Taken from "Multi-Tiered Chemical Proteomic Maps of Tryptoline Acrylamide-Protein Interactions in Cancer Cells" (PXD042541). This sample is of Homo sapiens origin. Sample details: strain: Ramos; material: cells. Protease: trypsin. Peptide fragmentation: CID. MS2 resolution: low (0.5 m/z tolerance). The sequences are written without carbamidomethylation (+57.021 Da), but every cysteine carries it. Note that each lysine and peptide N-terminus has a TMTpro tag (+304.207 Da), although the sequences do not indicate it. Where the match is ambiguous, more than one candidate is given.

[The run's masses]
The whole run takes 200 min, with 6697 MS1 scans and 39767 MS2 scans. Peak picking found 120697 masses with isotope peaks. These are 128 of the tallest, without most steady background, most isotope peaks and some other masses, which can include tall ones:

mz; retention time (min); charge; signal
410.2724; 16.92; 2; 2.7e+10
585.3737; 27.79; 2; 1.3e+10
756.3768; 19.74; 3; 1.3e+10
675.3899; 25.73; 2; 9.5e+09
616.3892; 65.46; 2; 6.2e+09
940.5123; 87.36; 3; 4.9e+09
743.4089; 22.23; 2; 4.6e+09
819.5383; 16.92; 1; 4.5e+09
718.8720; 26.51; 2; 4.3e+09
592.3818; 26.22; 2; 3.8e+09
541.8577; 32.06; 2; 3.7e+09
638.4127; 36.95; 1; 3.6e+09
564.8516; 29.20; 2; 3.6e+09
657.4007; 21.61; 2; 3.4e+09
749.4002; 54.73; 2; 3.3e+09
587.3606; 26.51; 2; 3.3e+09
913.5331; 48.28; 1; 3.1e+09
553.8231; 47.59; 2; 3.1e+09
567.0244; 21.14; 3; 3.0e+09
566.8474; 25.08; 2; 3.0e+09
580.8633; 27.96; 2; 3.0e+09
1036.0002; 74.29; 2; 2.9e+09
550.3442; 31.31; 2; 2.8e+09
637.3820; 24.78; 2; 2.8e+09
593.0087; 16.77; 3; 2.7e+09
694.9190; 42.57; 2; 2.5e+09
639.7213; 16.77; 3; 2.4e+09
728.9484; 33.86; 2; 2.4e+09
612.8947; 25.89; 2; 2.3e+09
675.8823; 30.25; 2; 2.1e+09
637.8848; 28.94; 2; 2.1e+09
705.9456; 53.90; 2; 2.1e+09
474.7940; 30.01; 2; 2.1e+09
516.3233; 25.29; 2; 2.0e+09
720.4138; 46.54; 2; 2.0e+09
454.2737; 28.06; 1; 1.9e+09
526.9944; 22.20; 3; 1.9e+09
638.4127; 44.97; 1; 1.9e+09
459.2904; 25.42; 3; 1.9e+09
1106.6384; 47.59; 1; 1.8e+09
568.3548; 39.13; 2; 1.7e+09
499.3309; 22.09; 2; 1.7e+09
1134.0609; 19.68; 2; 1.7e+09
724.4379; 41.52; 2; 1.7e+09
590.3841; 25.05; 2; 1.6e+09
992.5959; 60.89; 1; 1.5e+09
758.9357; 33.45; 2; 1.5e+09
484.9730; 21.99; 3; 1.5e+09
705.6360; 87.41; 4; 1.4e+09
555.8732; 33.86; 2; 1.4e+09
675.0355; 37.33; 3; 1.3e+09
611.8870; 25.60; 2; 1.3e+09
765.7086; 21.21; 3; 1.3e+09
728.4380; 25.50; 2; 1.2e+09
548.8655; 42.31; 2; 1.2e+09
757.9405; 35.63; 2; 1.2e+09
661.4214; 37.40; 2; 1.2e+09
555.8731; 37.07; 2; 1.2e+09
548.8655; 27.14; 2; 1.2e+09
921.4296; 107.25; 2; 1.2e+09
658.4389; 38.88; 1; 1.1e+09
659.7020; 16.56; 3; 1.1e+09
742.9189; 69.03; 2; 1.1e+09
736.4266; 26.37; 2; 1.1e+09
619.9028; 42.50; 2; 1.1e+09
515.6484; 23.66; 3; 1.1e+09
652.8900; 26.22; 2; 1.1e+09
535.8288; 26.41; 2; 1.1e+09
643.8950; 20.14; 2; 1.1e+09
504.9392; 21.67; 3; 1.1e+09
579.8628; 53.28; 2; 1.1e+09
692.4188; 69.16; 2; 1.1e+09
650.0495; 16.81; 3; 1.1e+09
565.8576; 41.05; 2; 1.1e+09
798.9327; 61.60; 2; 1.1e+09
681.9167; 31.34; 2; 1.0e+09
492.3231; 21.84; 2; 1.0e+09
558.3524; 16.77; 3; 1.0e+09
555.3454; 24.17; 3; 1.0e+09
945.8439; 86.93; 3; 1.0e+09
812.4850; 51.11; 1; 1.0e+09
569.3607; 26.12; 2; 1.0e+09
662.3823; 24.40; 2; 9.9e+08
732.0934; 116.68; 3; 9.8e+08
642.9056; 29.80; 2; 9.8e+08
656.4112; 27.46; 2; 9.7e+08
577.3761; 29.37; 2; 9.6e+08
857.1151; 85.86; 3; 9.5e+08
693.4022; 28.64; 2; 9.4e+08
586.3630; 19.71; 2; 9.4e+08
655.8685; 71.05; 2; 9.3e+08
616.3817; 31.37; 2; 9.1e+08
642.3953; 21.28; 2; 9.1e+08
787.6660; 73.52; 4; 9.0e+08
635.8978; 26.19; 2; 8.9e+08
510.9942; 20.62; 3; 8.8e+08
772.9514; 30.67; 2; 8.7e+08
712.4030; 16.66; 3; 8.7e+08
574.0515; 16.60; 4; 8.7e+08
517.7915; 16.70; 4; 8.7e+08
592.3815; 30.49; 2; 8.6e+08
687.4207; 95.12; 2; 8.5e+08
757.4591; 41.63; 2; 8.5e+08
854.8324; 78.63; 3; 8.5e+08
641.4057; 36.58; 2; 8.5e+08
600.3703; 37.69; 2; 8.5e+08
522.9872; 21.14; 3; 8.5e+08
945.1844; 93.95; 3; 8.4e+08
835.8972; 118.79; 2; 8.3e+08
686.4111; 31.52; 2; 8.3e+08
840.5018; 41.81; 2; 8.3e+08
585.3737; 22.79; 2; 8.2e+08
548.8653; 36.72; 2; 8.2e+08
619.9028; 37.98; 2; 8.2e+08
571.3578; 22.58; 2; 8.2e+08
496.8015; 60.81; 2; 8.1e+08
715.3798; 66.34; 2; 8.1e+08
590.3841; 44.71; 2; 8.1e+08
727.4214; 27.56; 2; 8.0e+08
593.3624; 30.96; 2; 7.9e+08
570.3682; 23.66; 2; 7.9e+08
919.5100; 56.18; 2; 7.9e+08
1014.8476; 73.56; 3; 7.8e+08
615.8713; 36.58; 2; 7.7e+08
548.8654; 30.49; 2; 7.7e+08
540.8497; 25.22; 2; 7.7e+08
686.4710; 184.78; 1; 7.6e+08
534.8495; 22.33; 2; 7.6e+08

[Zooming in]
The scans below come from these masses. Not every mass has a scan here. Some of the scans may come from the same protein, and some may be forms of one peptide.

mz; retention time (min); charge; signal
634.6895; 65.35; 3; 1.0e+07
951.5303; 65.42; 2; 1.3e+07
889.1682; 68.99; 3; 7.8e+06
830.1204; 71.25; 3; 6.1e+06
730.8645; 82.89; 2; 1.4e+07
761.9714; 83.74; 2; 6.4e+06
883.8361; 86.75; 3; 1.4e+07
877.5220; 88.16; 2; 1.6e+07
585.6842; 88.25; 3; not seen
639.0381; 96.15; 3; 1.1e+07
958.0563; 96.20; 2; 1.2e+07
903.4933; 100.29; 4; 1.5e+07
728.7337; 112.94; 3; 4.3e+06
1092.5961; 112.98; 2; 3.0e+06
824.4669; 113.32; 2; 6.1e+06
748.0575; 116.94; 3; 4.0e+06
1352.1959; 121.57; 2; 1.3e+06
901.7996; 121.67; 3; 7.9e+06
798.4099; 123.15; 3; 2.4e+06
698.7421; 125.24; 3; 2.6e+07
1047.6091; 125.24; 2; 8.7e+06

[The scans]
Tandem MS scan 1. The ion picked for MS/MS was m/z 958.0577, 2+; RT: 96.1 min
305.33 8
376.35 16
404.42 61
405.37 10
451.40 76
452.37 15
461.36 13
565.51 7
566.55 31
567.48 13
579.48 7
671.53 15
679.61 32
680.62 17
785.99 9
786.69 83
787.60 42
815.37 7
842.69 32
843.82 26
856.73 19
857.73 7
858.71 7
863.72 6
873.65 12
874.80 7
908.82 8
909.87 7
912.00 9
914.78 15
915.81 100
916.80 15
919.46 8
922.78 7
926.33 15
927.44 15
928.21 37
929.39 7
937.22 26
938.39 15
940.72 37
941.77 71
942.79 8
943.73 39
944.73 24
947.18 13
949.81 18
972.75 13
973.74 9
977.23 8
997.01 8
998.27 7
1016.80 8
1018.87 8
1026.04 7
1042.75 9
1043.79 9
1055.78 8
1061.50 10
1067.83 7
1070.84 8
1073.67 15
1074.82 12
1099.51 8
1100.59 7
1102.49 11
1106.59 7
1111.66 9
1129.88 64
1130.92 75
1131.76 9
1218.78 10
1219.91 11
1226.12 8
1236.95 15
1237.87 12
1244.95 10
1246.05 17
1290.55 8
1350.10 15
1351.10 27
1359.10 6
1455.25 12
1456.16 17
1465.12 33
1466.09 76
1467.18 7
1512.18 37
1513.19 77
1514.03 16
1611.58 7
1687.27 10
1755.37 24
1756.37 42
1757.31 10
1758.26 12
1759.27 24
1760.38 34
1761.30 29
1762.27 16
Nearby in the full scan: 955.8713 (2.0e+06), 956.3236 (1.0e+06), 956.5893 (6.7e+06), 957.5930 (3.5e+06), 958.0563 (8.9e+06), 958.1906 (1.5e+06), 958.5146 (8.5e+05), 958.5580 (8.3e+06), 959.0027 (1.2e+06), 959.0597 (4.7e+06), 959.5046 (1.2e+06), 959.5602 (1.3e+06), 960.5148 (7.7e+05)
Peaks accounted for:
a1 376.35
b1 404.42
b1 M+1 405.37
y1 451.40
y1 M+1 452.37
b2 461.36
y7++ 565.51
y2 566.55
y2 M+1 567.48
b4 671.53
y3 679.61
y3 M+1 680.62
b5 786.69
b5 M+1 787.60
y4 842.69
b6 873.65
b6 M+1 874.80
y5 943.73
y5 M+1 944.73
b7 972.75
b7 M+1 973.74
y6 1042.75
b8-H2O 1055.78
b8 1073.67
b8 M+1 1074.82
y7 1129.88
b9-H2O 1218.78
b9 1236.95
b9 M+1 1237.87
y8 1244.95
y11 1512.18
Best match: VGPLDSVTYLDK, near certain
Source protein: Nesprin-2 (SYNE2, Q8WXH0)

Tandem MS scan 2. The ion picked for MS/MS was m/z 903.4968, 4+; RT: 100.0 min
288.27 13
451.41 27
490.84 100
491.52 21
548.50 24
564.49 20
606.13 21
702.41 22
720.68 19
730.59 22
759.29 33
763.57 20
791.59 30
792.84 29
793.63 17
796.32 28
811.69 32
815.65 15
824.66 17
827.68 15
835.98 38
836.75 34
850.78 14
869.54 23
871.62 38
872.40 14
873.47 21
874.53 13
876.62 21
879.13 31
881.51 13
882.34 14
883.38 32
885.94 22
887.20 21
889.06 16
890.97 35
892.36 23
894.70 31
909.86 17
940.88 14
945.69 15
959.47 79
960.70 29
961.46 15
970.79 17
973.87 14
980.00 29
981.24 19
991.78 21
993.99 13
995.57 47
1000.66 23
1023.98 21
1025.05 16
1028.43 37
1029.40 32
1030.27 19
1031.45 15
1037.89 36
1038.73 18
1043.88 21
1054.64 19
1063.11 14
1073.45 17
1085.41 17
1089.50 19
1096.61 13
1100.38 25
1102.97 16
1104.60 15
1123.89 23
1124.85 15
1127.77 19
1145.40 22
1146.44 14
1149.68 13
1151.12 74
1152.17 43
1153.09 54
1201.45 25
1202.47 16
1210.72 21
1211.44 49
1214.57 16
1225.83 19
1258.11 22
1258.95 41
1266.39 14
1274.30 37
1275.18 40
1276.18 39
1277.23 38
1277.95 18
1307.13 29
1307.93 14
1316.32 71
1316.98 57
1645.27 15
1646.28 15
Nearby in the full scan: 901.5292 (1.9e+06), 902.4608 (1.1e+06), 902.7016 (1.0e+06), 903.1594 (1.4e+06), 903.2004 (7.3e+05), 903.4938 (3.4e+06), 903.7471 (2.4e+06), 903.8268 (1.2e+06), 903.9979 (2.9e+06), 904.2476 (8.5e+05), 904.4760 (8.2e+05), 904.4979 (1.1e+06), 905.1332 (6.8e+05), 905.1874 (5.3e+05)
Peaks accounted for:
y1 451.41
y3++ 490.84
y4++ 548.50
y5++ 606.13
y8++ 763.57
y16+++ 796.32
b13++ 811.69
y2 883.38
y12++ 995.57
b6 1000.66
b17++ 1043.88
y14++ 1096.61
b18++ 1100.38
y15++ 1145.40
b20++ 1201.45
y5 1210.72
b9 1225.83
b21++ 1258.95
b22++ 1316.32
Best match: ERIPEAPAGPPSDFGLFLSDDDPKK, near certain
Source protein: Talin-1 (TLN1, Q9Y490)

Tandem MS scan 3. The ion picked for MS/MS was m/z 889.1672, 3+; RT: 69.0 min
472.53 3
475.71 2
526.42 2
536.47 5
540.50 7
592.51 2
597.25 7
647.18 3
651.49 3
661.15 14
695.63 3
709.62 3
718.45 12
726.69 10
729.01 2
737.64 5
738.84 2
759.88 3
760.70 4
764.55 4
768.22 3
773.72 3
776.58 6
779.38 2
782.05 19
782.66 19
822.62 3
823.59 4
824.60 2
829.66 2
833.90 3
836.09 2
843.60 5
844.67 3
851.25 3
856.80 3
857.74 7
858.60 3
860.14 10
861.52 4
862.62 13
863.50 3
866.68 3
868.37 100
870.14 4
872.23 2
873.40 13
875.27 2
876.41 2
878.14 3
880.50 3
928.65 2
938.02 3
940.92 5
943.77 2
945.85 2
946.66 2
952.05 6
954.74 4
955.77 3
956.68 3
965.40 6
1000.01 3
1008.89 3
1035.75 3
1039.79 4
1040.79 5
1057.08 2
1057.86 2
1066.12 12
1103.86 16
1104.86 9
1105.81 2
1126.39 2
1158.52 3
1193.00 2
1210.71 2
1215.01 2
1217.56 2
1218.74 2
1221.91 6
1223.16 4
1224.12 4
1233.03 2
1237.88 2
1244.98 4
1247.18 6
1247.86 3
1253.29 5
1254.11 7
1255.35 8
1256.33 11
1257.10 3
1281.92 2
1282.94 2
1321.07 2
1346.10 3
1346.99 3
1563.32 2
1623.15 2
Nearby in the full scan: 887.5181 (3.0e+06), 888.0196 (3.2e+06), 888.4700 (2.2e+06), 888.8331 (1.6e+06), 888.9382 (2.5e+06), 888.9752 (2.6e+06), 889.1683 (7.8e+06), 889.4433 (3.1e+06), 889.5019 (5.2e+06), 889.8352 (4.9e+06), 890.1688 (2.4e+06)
Peaks accounted for:
b6++ 661.15
b8++ 782.05
y9 1103.86
y9 M+1 1104.86
Best match: KVNELQNQPLELDTM[Oxidation]LR, near certain
Source protein: Nesprin-2 (SYNE2, Q8WXH0)

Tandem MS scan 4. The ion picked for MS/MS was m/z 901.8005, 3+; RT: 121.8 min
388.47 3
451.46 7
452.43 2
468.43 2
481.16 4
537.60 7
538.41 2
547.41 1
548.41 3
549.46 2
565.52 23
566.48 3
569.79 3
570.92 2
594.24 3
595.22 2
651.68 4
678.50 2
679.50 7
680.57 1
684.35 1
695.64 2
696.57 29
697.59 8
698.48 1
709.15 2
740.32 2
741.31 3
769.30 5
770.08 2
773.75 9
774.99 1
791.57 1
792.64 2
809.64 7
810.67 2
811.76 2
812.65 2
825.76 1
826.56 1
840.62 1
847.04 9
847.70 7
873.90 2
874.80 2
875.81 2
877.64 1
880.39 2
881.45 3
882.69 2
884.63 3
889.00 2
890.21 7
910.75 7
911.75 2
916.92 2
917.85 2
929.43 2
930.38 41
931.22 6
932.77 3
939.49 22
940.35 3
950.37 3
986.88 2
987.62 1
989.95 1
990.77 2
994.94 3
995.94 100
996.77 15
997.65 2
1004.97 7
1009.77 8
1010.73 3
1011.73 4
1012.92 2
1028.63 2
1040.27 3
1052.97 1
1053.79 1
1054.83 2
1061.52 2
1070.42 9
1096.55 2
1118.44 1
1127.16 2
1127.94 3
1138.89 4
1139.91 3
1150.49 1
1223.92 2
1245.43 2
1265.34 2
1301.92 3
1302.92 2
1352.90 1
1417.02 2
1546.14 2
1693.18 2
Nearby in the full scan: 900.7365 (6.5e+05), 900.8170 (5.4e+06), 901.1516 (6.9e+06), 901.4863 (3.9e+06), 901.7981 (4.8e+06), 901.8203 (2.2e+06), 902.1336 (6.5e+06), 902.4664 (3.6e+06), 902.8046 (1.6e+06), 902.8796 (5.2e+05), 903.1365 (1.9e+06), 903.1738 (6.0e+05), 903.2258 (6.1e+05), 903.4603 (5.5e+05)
Peaks accounted for:
y1 451.46
y1 M+1 452.43
y2 565.52
y2 M+1 566.48
b8++ 651.68
y3-NH3 679.50
y3-NH3 M+1 680.57
y3 696.57
y3 M+1 697.59
b10++ 773.75
y4 809.64
y4 M+1 810.67
b11++ 847.04
b14-H2O++ 995.94
b6 1009.77
b6 M+1 1010.73
y6 1011.73
y6 M+1 1012.92
b15++ 1070.42
b7 1138.89
b7 M+1 1139.91
b8 1301.92
b8 M+1 1302.92
Best match: YSQQVVEYDEFTTLMNK, near certain
Source protein: Nesprin-2 (SYNE2, Q8WXH0)

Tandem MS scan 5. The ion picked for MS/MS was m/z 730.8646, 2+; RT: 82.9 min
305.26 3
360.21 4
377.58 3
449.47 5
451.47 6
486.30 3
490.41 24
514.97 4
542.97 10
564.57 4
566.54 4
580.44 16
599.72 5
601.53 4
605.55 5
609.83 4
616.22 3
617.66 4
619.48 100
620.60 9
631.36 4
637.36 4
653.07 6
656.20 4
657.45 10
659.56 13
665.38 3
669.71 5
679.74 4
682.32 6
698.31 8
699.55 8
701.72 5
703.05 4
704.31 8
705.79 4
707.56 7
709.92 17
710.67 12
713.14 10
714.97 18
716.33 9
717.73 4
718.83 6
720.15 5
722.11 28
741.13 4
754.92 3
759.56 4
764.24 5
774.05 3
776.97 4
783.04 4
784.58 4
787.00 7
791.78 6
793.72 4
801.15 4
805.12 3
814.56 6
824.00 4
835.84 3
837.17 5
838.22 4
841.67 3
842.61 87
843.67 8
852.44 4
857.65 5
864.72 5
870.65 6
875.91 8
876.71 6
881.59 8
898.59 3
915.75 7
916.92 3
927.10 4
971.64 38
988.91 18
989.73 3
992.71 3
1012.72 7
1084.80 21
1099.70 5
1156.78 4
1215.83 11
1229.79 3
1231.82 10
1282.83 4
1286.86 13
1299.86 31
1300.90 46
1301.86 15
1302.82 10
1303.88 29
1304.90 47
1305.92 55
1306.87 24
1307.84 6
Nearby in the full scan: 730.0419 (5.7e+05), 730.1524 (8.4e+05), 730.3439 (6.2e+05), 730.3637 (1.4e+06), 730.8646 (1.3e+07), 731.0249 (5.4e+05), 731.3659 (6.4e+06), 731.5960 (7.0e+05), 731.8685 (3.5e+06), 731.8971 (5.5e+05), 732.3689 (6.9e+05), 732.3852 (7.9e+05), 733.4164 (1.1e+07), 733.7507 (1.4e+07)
Peaks accounted for:
b2 449.47
y4 490.41
b3 580.44
y5-H2O 601.53
y5 619.48
y5 M+1 620.60
a4 699.55
prec-H2O++ 722.11
a5 814.56
b5 842.61
b5 M+1 843.67
y7 881.59
b6 971.64
y8 1012.72
b7 1084.80
y9 1099.70
b8 1215.83
b9 1286.86
Best match: GSMFDELMAR, near certain
Source protein: Nesprin-2 (SYNE2, Q8WXH0)

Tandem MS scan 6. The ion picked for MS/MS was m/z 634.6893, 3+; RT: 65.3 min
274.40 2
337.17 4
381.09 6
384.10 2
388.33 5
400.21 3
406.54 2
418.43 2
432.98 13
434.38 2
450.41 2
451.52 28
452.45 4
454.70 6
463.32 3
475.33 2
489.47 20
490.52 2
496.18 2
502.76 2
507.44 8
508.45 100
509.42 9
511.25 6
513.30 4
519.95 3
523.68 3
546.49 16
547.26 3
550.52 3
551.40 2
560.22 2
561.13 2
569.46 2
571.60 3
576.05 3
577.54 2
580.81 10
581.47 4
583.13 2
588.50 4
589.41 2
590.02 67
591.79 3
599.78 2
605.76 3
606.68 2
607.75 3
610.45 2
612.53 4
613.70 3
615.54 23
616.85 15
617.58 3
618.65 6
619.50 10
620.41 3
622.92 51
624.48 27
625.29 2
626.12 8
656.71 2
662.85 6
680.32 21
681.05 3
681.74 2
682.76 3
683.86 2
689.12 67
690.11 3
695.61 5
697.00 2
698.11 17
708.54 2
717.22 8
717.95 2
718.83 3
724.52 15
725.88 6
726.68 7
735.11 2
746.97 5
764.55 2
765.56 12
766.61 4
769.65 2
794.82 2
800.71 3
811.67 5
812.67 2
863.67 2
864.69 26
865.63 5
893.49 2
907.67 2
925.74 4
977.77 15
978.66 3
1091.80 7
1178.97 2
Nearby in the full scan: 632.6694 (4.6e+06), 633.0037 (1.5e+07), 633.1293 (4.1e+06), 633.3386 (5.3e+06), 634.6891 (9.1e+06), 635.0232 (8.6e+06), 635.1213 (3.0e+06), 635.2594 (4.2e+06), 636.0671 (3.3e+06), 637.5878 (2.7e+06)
Peaks accounted for:
b5++ 432.98
y1 451.52
y1 M+1 452.45
b6++ 489.47
y2 508.45
y2 M+1 509.42
y7++ 519.95
b7++ 546.49
b8++ 590.02
y3-H2O 619.50
y3-H2O M+1 620.41
b9-H2O++ 624.48
y9-H2O++ 626.12
b10-H2O++ 689.12
b10++ 698.11
y4 724.52
y11++ 735.11
b4 765.56
b4 M+1 766.61
y5 811.67
y5 M+1 812.67
b5 864.69
b5 M+1 865.63
y6 925.74
b6 977.77
b6 M+1 978.66
b7 1091.80
Best match: ESLMVLNSSEGK, near certain
Source protein: Nesprin-2 (SYNE2, Q8WXH0)

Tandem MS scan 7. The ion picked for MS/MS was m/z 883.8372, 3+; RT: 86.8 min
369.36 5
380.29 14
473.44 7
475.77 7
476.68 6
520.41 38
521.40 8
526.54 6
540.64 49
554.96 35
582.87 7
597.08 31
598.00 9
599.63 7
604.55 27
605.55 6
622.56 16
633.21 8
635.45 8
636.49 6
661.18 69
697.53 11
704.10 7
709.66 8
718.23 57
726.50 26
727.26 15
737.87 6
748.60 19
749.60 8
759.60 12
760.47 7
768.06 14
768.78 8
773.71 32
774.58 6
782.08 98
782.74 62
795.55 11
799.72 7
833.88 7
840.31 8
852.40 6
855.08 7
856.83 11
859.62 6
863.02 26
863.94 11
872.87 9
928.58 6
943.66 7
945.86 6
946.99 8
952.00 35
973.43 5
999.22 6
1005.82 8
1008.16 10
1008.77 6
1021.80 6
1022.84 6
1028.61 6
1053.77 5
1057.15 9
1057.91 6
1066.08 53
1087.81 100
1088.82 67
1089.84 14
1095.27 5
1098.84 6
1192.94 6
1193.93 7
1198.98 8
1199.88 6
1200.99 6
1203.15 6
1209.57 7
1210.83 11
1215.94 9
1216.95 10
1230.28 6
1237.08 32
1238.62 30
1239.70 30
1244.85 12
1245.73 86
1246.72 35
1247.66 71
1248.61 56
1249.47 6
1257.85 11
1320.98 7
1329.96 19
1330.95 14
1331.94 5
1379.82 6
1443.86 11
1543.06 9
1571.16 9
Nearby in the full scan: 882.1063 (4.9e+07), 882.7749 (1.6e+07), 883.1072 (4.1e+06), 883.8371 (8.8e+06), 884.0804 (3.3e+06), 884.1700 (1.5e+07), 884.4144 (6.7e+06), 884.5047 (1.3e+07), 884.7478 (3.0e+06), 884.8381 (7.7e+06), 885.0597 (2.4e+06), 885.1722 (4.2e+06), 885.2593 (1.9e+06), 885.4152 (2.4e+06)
Against scan 3, the neutral mass is about 15.99 Da lighter. Shared peaks include that scan's b6++ and b8++. Shifted by that mass: scan 3's y9 to 1087.81.
Peaks accounted for:
y4 520.41
y4 M+1 521.40
b4++ 540.64
b5++ 597.08
y5 635.45
b6++ 661.18
a1 709.66
b7++ 718.23
b1 737.87
y6 748.60
y6 M+1 749.60
b8++ 782.08
y7-H2O 859.62
b11++ 952.00
b12++ 1008.16
b13++ 1066.08
y9 1087.81
y9 M+1 1088.82
b5 1192.94
y10 1215.94
b16++ 1238.62
b6 1320.98
y11 1329.96
y11 M+1 1330.95
y13 1571.16
Best match: KVNELQNQPLELDTMLR, near certain
Source protein: Nesprin-2 (SYNE2, Q8WXH0)

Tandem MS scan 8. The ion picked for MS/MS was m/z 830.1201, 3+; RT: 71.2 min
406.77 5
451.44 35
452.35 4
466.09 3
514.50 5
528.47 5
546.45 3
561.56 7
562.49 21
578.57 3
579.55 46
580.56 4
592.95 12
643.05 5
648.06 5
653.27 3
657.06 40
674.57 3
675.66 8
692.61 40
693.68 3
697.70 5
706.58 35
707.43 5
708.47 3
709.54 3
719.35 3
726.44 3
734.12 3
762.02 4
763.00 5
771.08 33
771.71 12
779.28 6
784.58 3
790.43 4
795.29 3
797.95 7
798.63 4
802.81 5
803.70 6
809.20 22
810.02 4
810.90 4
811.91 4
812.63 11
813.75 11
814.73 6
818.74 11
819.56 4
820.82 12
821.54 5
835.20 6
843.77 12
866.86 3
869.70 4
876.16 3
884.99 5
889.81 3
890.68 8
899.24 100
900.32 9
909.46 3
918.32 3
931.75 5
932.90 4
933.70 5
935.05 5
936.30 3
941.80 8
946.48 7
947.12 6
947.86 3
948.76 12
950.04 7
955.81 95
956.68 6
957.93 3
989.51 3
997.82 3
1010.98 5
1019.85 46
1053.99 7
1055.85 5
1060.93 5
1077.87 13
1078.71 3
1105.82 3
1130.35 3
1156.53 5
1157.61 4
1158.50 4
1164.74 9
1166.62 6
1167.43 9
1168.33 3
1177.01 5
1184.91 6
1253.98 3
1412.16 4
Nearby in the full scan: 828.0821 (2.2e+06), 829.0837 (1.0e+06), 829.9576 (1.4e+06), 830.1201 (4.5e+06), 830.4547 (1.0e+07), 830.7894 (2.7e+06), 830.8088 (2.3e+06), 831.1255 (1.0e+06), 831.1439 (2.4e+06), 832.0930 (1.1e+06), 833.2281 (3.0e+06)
Peaks accounted for:
y1 451.44
y1 M+1 452.35
b2 546.45
y2-H2O 561.56
y2-NH3 562.49
y2 579.55
y2 M+1 580.56
b7++ 592.95
b8++ 657.06
y3-H2O 674.57
y3 692.61
y3 M+1 693.68
b9++ 706.58
b10++ 771.08
b4 812.63
y4 820.82
b5 869.70
b12++ 899.24
y5-NH3 931.75
y5 948.76
b13++ 955.81
b14++ 1019.85
y6 1077.87
y6 M+1 1078.71
Best match: QLEHGWEQVEQQIQK, near certain
Source protein: Nesprin-2 (SYNE2, Q8WXH0)

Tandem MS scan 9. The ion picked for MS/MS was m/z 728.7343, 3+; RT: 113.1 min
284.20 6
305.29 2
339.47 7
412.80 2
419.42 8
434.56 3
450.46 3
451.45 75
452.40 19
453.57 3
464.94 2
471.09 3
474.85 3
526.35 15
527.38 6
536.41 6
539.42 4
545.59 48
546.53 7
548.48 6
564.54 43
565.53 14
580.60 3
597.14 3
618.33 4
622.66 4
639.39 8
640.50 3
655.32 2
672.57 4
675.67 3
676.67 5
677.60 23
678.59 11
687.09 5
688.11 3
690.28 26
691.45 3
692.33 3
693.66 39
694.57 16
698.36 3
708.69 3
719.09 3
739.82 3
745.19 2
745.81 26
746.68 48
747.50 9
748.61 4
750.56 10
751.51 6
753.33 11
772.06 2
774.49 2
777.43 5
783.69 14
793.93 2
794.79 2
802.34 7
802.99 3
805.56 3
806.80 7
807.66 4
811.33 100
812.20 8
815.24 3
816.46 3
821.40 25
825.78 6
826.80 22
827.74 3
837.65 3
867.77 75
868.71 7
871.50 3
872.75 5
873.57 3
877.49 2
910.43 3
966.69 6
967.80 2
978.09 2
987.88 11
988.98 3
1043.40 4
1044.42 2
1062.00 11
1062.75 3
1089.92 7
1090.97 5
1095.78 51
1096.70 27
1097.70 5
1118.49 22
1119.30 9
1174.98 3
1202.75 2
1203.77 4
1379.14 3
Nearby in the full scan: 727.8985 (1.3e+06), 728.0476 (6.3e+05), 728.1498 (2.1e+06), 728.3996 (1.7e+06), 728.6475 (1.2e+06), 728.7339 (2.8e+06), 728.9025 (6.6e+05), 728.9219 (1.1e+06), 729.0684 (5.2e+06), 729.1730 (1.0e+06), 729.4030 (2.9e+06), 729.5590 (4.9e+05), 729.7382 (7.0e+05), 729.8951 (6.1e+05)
Peaks accounted for:
b1 419.42
y1 451.45
y1 M+1 452.40
y6++ 545.59
y2 564.54
y2 M+1 565.53
b9++ 690.28
y3 693.66
y3 M+1 694.57
b10++ 746.68
b4 750.56
y4 806.80
y4 M+1 807.66
b11++ 811.33
b5 837.65
b12++ 867.77
b6 966.69
b6 M+1 967.80
y6 1089.92
y6 M+1 1090.97
b7 1095.78
b7 M+1 1096.70
Best match: NPSFSEEPWLEIK, near certain
Source protein: Nesprin-2 (SYNE2, Q8WXH0)

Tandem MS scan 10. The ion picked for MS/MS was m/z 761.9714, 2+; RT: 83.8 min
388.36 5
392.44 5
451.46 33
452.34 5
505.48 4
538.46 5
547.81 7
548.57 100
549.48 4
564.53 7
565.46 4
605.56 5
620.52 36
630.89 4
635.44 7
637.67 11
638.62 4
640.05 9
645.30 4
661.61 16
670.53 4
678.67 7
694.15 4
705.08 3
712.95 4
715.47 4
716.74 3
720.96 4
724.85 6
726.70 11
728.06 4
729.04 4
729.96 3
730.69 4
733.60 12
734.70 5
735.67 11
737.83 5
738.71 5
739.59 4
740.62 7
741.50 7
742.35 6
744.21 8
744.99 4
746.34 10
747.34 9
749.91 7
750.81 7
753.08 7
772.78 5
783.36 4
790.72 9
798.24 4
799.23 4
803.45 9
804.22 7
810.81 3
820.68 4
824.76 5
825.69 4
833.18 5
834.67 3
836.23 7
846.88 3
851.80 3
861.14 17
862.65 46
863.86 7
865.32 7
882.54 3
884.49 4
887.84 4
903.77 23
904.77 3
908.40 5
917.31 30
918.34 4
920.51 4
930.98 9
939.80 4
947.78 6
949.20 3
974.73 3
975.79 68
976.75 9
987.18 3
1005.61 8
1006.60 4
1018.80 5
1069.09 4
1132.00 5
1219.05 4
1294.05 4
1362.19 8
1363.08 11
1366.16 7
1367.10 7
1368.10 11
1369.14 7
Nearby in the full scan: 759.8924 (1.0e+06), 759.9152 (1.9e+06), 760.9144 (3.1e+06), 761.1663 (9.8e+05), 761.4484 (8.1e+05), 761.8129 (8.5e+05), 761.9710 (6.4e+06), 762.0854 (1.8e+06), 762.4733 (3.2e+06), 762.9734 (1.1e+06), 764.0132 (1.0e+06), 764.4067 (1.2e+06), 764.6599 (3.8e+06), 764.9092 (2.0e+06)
Peaks accounted for:
b1 392.44
y1 451.46
y1 M+1 452.34
b2 505.48
y2 548.57
y2 M+1 549.48
b3 620.52
y3 661.61
b4 733.60
b4 M+1 734.70
y4 790.72
a5 834.67
b5 862.65
y5 903.77
y5 M+1 904.77
b6 975.79
b6 M+1 976.75
y6 1018.80
Best match: SLDIEIPK, near certain
Source protein: Protein arginine N-methyltransferase 9 (PRMT9, Q6P2P2)

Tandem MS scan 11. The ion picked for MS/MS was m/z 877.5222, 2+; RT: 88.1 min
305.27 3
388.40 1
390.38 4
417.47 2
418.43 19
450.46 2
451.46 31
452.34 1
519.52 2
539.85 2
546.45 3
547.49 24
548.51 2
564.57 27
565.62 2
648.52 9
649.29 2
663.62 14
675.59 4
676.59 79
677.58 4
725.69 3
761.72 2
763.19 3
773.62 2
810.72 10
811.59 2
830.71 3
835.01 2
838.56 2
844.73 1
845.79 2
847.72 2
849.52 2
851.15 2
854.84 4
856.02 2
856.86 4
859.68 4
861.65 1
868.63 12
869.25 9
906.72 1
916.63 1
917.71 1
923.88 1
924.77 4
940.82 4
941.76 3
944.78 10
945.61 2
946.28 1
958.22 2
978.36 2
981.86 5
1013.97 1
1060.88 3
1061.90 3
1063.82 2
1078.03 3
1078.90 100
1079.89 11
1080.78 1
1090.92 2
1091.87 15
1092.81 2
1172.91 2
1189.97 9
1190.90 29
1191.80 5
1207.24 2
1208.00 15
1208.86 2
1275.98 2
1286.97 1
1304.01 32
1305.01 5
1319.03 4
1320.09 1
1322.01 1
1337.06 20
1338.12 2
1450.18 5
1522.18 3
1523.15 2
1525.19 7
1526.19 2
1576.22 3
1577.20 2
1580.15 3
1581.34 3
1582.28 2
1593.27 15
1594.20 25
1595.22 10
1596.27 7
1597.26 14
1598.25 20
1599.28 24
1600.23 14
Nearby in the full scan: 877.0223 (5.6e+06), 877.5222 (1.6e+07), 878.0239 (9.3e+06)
Peaks accounted for:
a1 390.38
b1 418.43
y1 451.46
y1 M+1 452.34
b2 547.49
b2 M+1 548.51
y2 564.57
y2 M+1 565.62
a3 648.52
y3 663.62
b3 676.59
b3 M+1 677.58
b4 773.62
y4 810.72
y4 M+1 811.59
b5 830.71
prec-H2O++ 868.63
y5 924.77
b6 944.78
b6 M+1 945.61
y6 981.86
y7-H2O 1060.88
a7 1063.82
y7 1078.90
y7 M+1 1079.89
b7 1091.87
b7 M+1 1092.81
y8-H2O 1189.97
b8 1190.90
b8 M+1 1191.80
y8 1208.00
y8 M+1 1208.86
b9 1304.01
b9 M+1 1305.01
y9-H2O 1319.03
y9-H2O M+1 1320.09
y9 1337.06
y9 M+1 1338.12
Best match: LEEPGNFVLK, near certain
Source protein: Nesprin-2 (SYNE2, Q8WXH0)

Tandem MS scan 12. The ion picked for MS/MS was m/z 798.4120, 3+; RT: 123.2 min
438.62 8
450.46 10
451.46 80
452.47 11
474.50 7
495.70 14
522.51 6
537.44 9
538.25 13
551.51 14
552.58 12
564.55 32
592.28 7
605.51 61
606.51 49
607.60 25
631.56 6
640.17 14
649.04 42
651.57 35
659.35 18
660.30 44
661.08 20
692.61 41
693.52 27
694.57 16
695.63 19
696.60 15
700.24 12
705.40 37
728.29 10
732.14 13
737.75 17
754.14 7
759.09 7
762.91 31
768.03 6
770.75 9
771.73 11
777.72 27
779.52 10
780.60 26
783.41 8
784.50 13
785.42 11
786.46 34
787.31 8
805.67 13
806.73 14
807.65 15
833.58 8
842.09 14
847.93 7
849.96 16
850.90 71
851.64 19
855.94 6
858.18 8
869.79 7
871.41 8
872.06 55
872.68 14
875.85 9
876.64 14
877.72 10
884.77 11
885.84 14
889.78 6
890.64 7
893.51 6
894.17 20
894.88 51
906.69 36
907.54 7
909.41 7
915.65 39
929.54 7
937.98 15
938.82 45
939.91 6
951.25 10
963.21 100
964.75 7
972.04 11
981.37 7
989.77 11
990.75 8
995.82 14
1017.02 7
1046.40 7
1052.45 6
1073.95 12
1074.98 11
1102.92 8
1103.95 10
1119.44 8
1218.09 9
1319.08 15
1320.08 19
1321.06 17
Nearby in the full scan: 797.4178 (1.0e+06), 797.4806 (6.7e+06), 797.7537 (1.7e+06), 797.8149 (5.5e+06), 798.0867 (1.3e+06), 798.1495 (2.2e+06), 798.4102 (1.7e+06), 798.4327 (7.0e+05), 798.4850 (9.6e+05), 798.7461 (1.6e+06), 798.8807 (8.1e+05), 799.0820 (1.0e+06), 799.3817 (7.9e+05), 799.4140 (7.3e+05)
Peaks accounted for:
y1 451.46
y1 M+1 452.47
y2 564.55
b9++ 649.04
y3 651.57
b10++ 705.40
b11-H2O++ 754.14
b11++ 762.91
y4-H2O or b5 780.60
y11++ 807.65
y12++ 850.90
y5 869.79
b13++ 872.06
b14-H2O++ 906.69
b14++ 915.65
b15-H2O++ 963.21
b15++ 972.04
Best match: GDDTSCENLLDAFSIK, near certain
Source protein: Nesprin-2 (SYNE2, Q8WXH0)

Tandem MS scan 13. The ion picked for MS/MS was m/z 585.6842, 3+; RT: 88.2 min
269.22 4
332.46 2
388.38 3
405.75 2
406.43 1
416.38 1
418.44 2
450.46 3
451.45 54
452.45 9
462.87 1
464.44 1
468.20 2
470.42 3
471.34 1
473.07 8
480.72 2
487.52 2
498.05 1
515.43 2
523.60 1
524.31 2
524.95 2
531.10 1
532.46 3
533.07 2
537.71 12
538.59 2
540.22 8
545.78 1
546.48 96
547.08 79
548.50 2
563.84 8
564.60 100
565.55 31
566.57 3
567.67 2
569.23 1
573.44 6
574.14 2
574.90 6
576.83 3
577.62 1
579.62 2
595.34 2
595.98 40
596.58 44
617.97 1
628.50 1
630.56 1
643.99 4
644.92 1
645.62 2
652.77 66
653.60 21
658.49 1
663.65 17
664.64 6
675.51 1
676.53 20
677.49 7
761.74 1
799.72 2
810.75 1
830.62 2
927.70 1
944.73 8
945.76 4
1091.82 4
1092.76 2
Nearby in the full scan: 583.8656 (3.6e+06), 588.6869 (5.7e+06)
Peaks accounted for:
y1 451.45
y1 M+1 452.45
b6++ 473.07
b7-H2O++ 537.71
y7++ 540.22
b7++ 546.48
y2 564.60
y2 M+1 565.55
prec-H2O+++ 579.62
b8++ 595.98
y3-H2O 645.62
b9++ 652.77
y3 663.65
y3 M+1 664.64
b3 676.53
b3 M+1 677.49
b6 944.73
b6 M+1 945.76
b7 1091.82
b7 M+1 1092.76
Best match: LEEPGNFVLK isolated at M+1, near certain
Source protein: Nesprin-2 (SYNE2, Q8WXH0)

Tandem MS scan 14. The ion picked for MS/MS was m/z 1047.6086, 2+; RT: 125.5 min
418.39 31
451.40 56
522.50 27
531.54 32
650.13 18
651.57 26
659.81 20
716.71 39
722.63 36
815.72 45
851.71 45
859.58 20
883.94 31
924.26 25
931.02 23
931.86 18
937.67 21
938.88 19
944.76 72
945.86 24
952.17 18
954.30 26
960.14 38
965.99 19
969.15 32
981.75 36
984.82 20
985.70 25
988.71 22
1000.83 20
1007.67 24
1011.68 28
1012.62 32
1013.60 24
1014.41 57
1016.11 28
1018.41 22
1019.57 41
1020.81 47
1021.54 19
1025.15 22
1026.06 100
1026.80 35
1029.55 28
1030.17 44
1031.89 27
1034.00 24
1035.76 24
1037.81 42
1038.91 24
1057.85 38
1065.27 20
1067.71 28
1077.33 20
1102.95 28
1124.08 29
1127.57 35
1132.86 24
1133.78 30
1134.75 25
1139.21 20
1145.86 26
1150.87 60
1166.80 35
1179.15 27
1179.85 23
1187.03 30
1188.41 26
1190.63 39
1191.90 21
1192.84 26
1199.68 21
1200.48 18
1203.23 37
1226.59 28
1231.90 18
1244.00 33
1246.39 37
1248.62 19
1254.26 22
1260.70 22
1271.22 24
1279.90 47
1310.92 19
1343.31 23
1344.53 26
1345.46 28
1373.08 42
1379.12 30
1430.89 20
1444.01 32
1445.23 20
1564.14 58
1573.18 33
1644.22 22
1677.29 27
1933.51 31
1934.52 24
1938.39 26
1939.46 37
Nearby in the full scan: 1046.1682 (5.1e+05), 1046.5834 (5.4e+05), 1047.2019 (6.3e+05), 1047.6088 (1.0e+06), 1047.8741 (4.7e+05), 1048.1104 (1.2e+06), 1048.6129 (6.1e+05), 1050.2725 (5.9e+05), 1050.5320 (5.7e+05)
Peaks accounted for:
b1 418.39
y1 451.40
y2 522.50
b2 531.54
y3 651.57
b4 716.71
y4 722.63
b5 815.72
y5 851.71
b6 944.76
b6 M+1 945.86
y6 1037.81
b7 1057.85
y7-H2O 1132.86
y7 1150.87
b8 1244.00
y8 1279.90
b9 1373.08
y9 1379.12
b10 1444.01
y11 1564.14
b11 1573.18
b12 1644.22
Best match: LIGQVEIWEAEAK, near certain
Source protein: Nesprin-2 (SYNE2, Q8WXH0)

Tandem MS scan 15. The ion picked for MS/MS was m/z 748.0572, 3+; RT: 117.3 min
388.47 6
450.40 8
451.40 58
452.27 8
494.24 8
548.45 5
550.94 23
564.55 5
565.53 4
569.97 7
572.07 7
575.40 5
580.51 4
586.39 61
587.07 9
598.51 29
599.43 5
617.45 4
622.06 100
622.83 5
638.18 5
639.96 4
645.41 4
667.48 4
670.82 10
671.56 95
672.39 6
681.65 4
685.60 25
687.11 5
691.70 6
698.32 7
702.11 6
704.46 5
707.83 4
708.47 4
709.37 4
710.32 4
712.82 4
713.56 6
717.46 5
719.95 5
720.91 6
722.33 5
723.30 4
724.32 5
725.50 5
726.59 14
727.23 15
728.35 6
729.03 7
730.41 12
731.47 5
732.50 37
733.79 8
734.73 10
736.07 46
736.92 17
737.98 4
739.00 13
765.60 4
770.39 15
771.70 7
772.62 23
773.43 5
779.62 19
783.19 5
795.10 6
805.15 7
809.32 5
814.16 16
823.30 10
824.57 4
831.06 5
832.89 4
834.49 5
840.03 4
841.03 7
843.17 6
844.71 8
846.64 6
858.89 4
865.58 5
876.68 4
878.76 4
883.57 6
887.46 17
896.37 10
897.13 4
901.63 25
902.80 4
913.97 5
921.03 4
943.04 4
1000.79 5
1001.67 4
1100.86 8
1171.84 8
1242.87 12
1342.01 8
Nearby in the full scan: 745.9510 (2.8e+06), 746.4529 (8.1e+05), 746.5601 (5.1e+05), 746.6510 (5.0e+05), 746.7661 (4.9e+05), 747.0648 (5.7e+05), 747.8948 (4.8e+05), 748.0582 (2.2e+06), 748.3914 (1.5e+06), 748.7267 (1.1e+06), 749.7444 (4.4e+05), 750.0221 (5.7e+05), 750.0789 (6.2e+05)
Peaks accounted for:
y1 451.40
y1 M+1 452.27
b6++ 550.94
b7++ 586.39
y2 598.51
y2 M+1 599.43
b8++ 622.06
b9++ 671.56
y3 685.60
b10-H2O++ 727.23
b10++ 736.07
y4 772.62
y4 M+1 773.43
b11++ 779.62
b12-H2O++ 814.16
b12++ 823.30
b4 824.57
y5 901.63
y5 M+1 902.80
y6 1000.79
b6 1100.86
b7 1171.84
b8 1242.87
b9 1342.01
Best match: DFQEYLAAVESSM[Oxidation]K, near certain
Source protein: Nesprin-2 (SYNE2, Q8WXH0)

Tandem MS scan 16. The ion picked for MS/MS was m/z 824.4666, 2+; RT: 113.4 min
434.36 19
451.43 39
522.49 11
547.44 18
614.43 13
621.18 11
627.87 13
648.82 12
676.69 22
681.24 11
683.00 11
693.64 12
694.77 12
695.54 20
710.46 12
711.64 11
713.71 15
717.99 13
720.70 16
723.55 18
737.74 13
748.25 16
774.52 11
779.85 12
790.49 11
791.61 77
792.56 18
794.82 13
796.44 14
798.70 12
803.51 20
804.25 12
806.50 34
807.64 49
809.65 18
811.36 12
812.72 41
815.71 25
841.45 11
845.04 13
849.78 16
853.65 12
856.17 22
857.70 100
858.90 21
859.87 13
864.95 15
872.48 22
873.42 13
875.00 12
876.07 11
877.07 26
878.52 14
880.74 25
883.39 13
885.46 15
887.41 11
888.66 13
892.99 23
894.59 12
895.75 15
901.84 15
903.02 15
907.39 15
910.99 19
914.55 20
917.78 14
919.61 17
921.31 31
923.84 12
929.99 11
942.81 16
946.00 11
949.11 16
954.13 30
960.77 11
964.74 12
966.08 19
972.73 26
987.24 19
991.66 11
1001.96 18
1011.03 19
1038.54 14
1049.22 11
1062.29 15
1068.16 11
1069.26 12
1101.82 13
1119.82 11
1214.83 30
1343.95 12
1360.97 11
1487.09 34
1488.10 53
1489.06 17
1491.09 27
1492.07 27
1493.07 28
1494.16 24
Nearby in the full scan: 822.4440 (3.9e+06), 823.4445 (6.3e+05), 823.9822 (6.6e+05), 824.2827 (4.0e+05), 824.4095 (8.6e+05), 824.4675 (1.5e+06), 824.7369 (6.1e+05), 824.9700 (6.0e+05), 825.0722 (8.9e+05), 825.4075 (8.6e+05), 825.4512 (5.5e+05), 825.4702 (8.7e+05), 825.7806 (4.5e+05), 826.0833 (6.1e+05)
Peaks accounted for:
b1 434.36
b2 547.44
b4 791.61
b4 M+1 792.56
prec-H2O++ 815.71
y7 857.70
y7 M+1 858.90
b5 878.52
y8 972.73
b6 991.66
y9 or b7-H2O 1101.82
b7 1119.82
y10 1214.83
b9 1360.97
Best match: ELEDSLQQLLR, near certain
Source protein: Nesprin-2 (SYNE2, Q8WXH0)

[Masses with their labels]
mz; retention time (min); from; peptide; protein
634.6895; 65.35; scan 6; ESLMVLNSSEGK; SYNE2
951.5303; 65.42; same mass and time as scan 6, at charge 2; ESLMVLNSSEGK; SYNE2
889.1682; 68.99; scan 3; KVNELQNQPLELDTM[Oxidation]LR; SYNE2
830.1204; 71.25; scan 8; QLEHGWEQVEQQIQK; SYNE2
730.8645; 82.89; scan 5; GSMFDELMAR; SYNE2
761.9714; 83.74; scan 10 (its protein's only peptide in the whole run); SLDIEIPK; PRMT9 (rests on one peptide)
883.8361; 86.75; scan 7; KVNELQNQPLELDTMLR; SYNE2
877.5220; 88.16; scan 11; LEEPGNFVLK; SYNE2
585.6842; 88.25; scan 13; LEEPGNFVLK isolated at M+1; SYNE2
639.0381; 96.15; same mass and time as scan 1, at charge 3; VGPLDSVTYLDK; SYNE2
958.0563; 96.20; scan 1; VGPLDSVTYLDK; SYNE2
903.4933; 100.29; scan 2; ERIPEAPAGPPSDFGLFLSDDDPKK; TLN1
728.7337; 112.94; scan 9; NPSFSEEPWLEIK; SYNE2
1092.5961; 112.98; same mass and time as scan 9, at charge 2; NPSFSEEPWLEIK; SYNE2
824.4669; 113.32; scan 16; ELEDSLQQLLR; SYNE2
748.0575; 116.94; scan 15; DFQEYLAAVESSM[Oxidation]K; SYNE2
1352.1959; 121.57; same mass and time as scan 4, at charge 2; YSQQVVEYDEFTTLMNK; SYNE2
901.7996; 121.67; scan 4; YSQQVVEYDEFTTLMNK; SYNE2
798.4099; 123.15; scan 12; GDDTSCENLLDAFSIK; SYNE2
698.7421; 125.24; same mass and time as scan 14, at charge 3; LIGQVEIWEAEAK; SYNE2
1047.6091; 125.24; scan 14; LIGQVEIWEAEAK; SYNE2

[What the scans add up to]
- Scans 1, 3, 4, 5, 6, 7, 8, 9, 11, 12, 13, 14, 15 and 16: 12 peptides of Nesprin-2 (SYNE2, Q8WXH0). These scans cover residues 742-754, 777-786, 1278-1287, 1394-1409, 1937-1947, 2062-2073, 2215-2227, 2435-2451, 2524-2537, 2548-2559, 2602-2616 and 2618-2634 of its 6885 residues.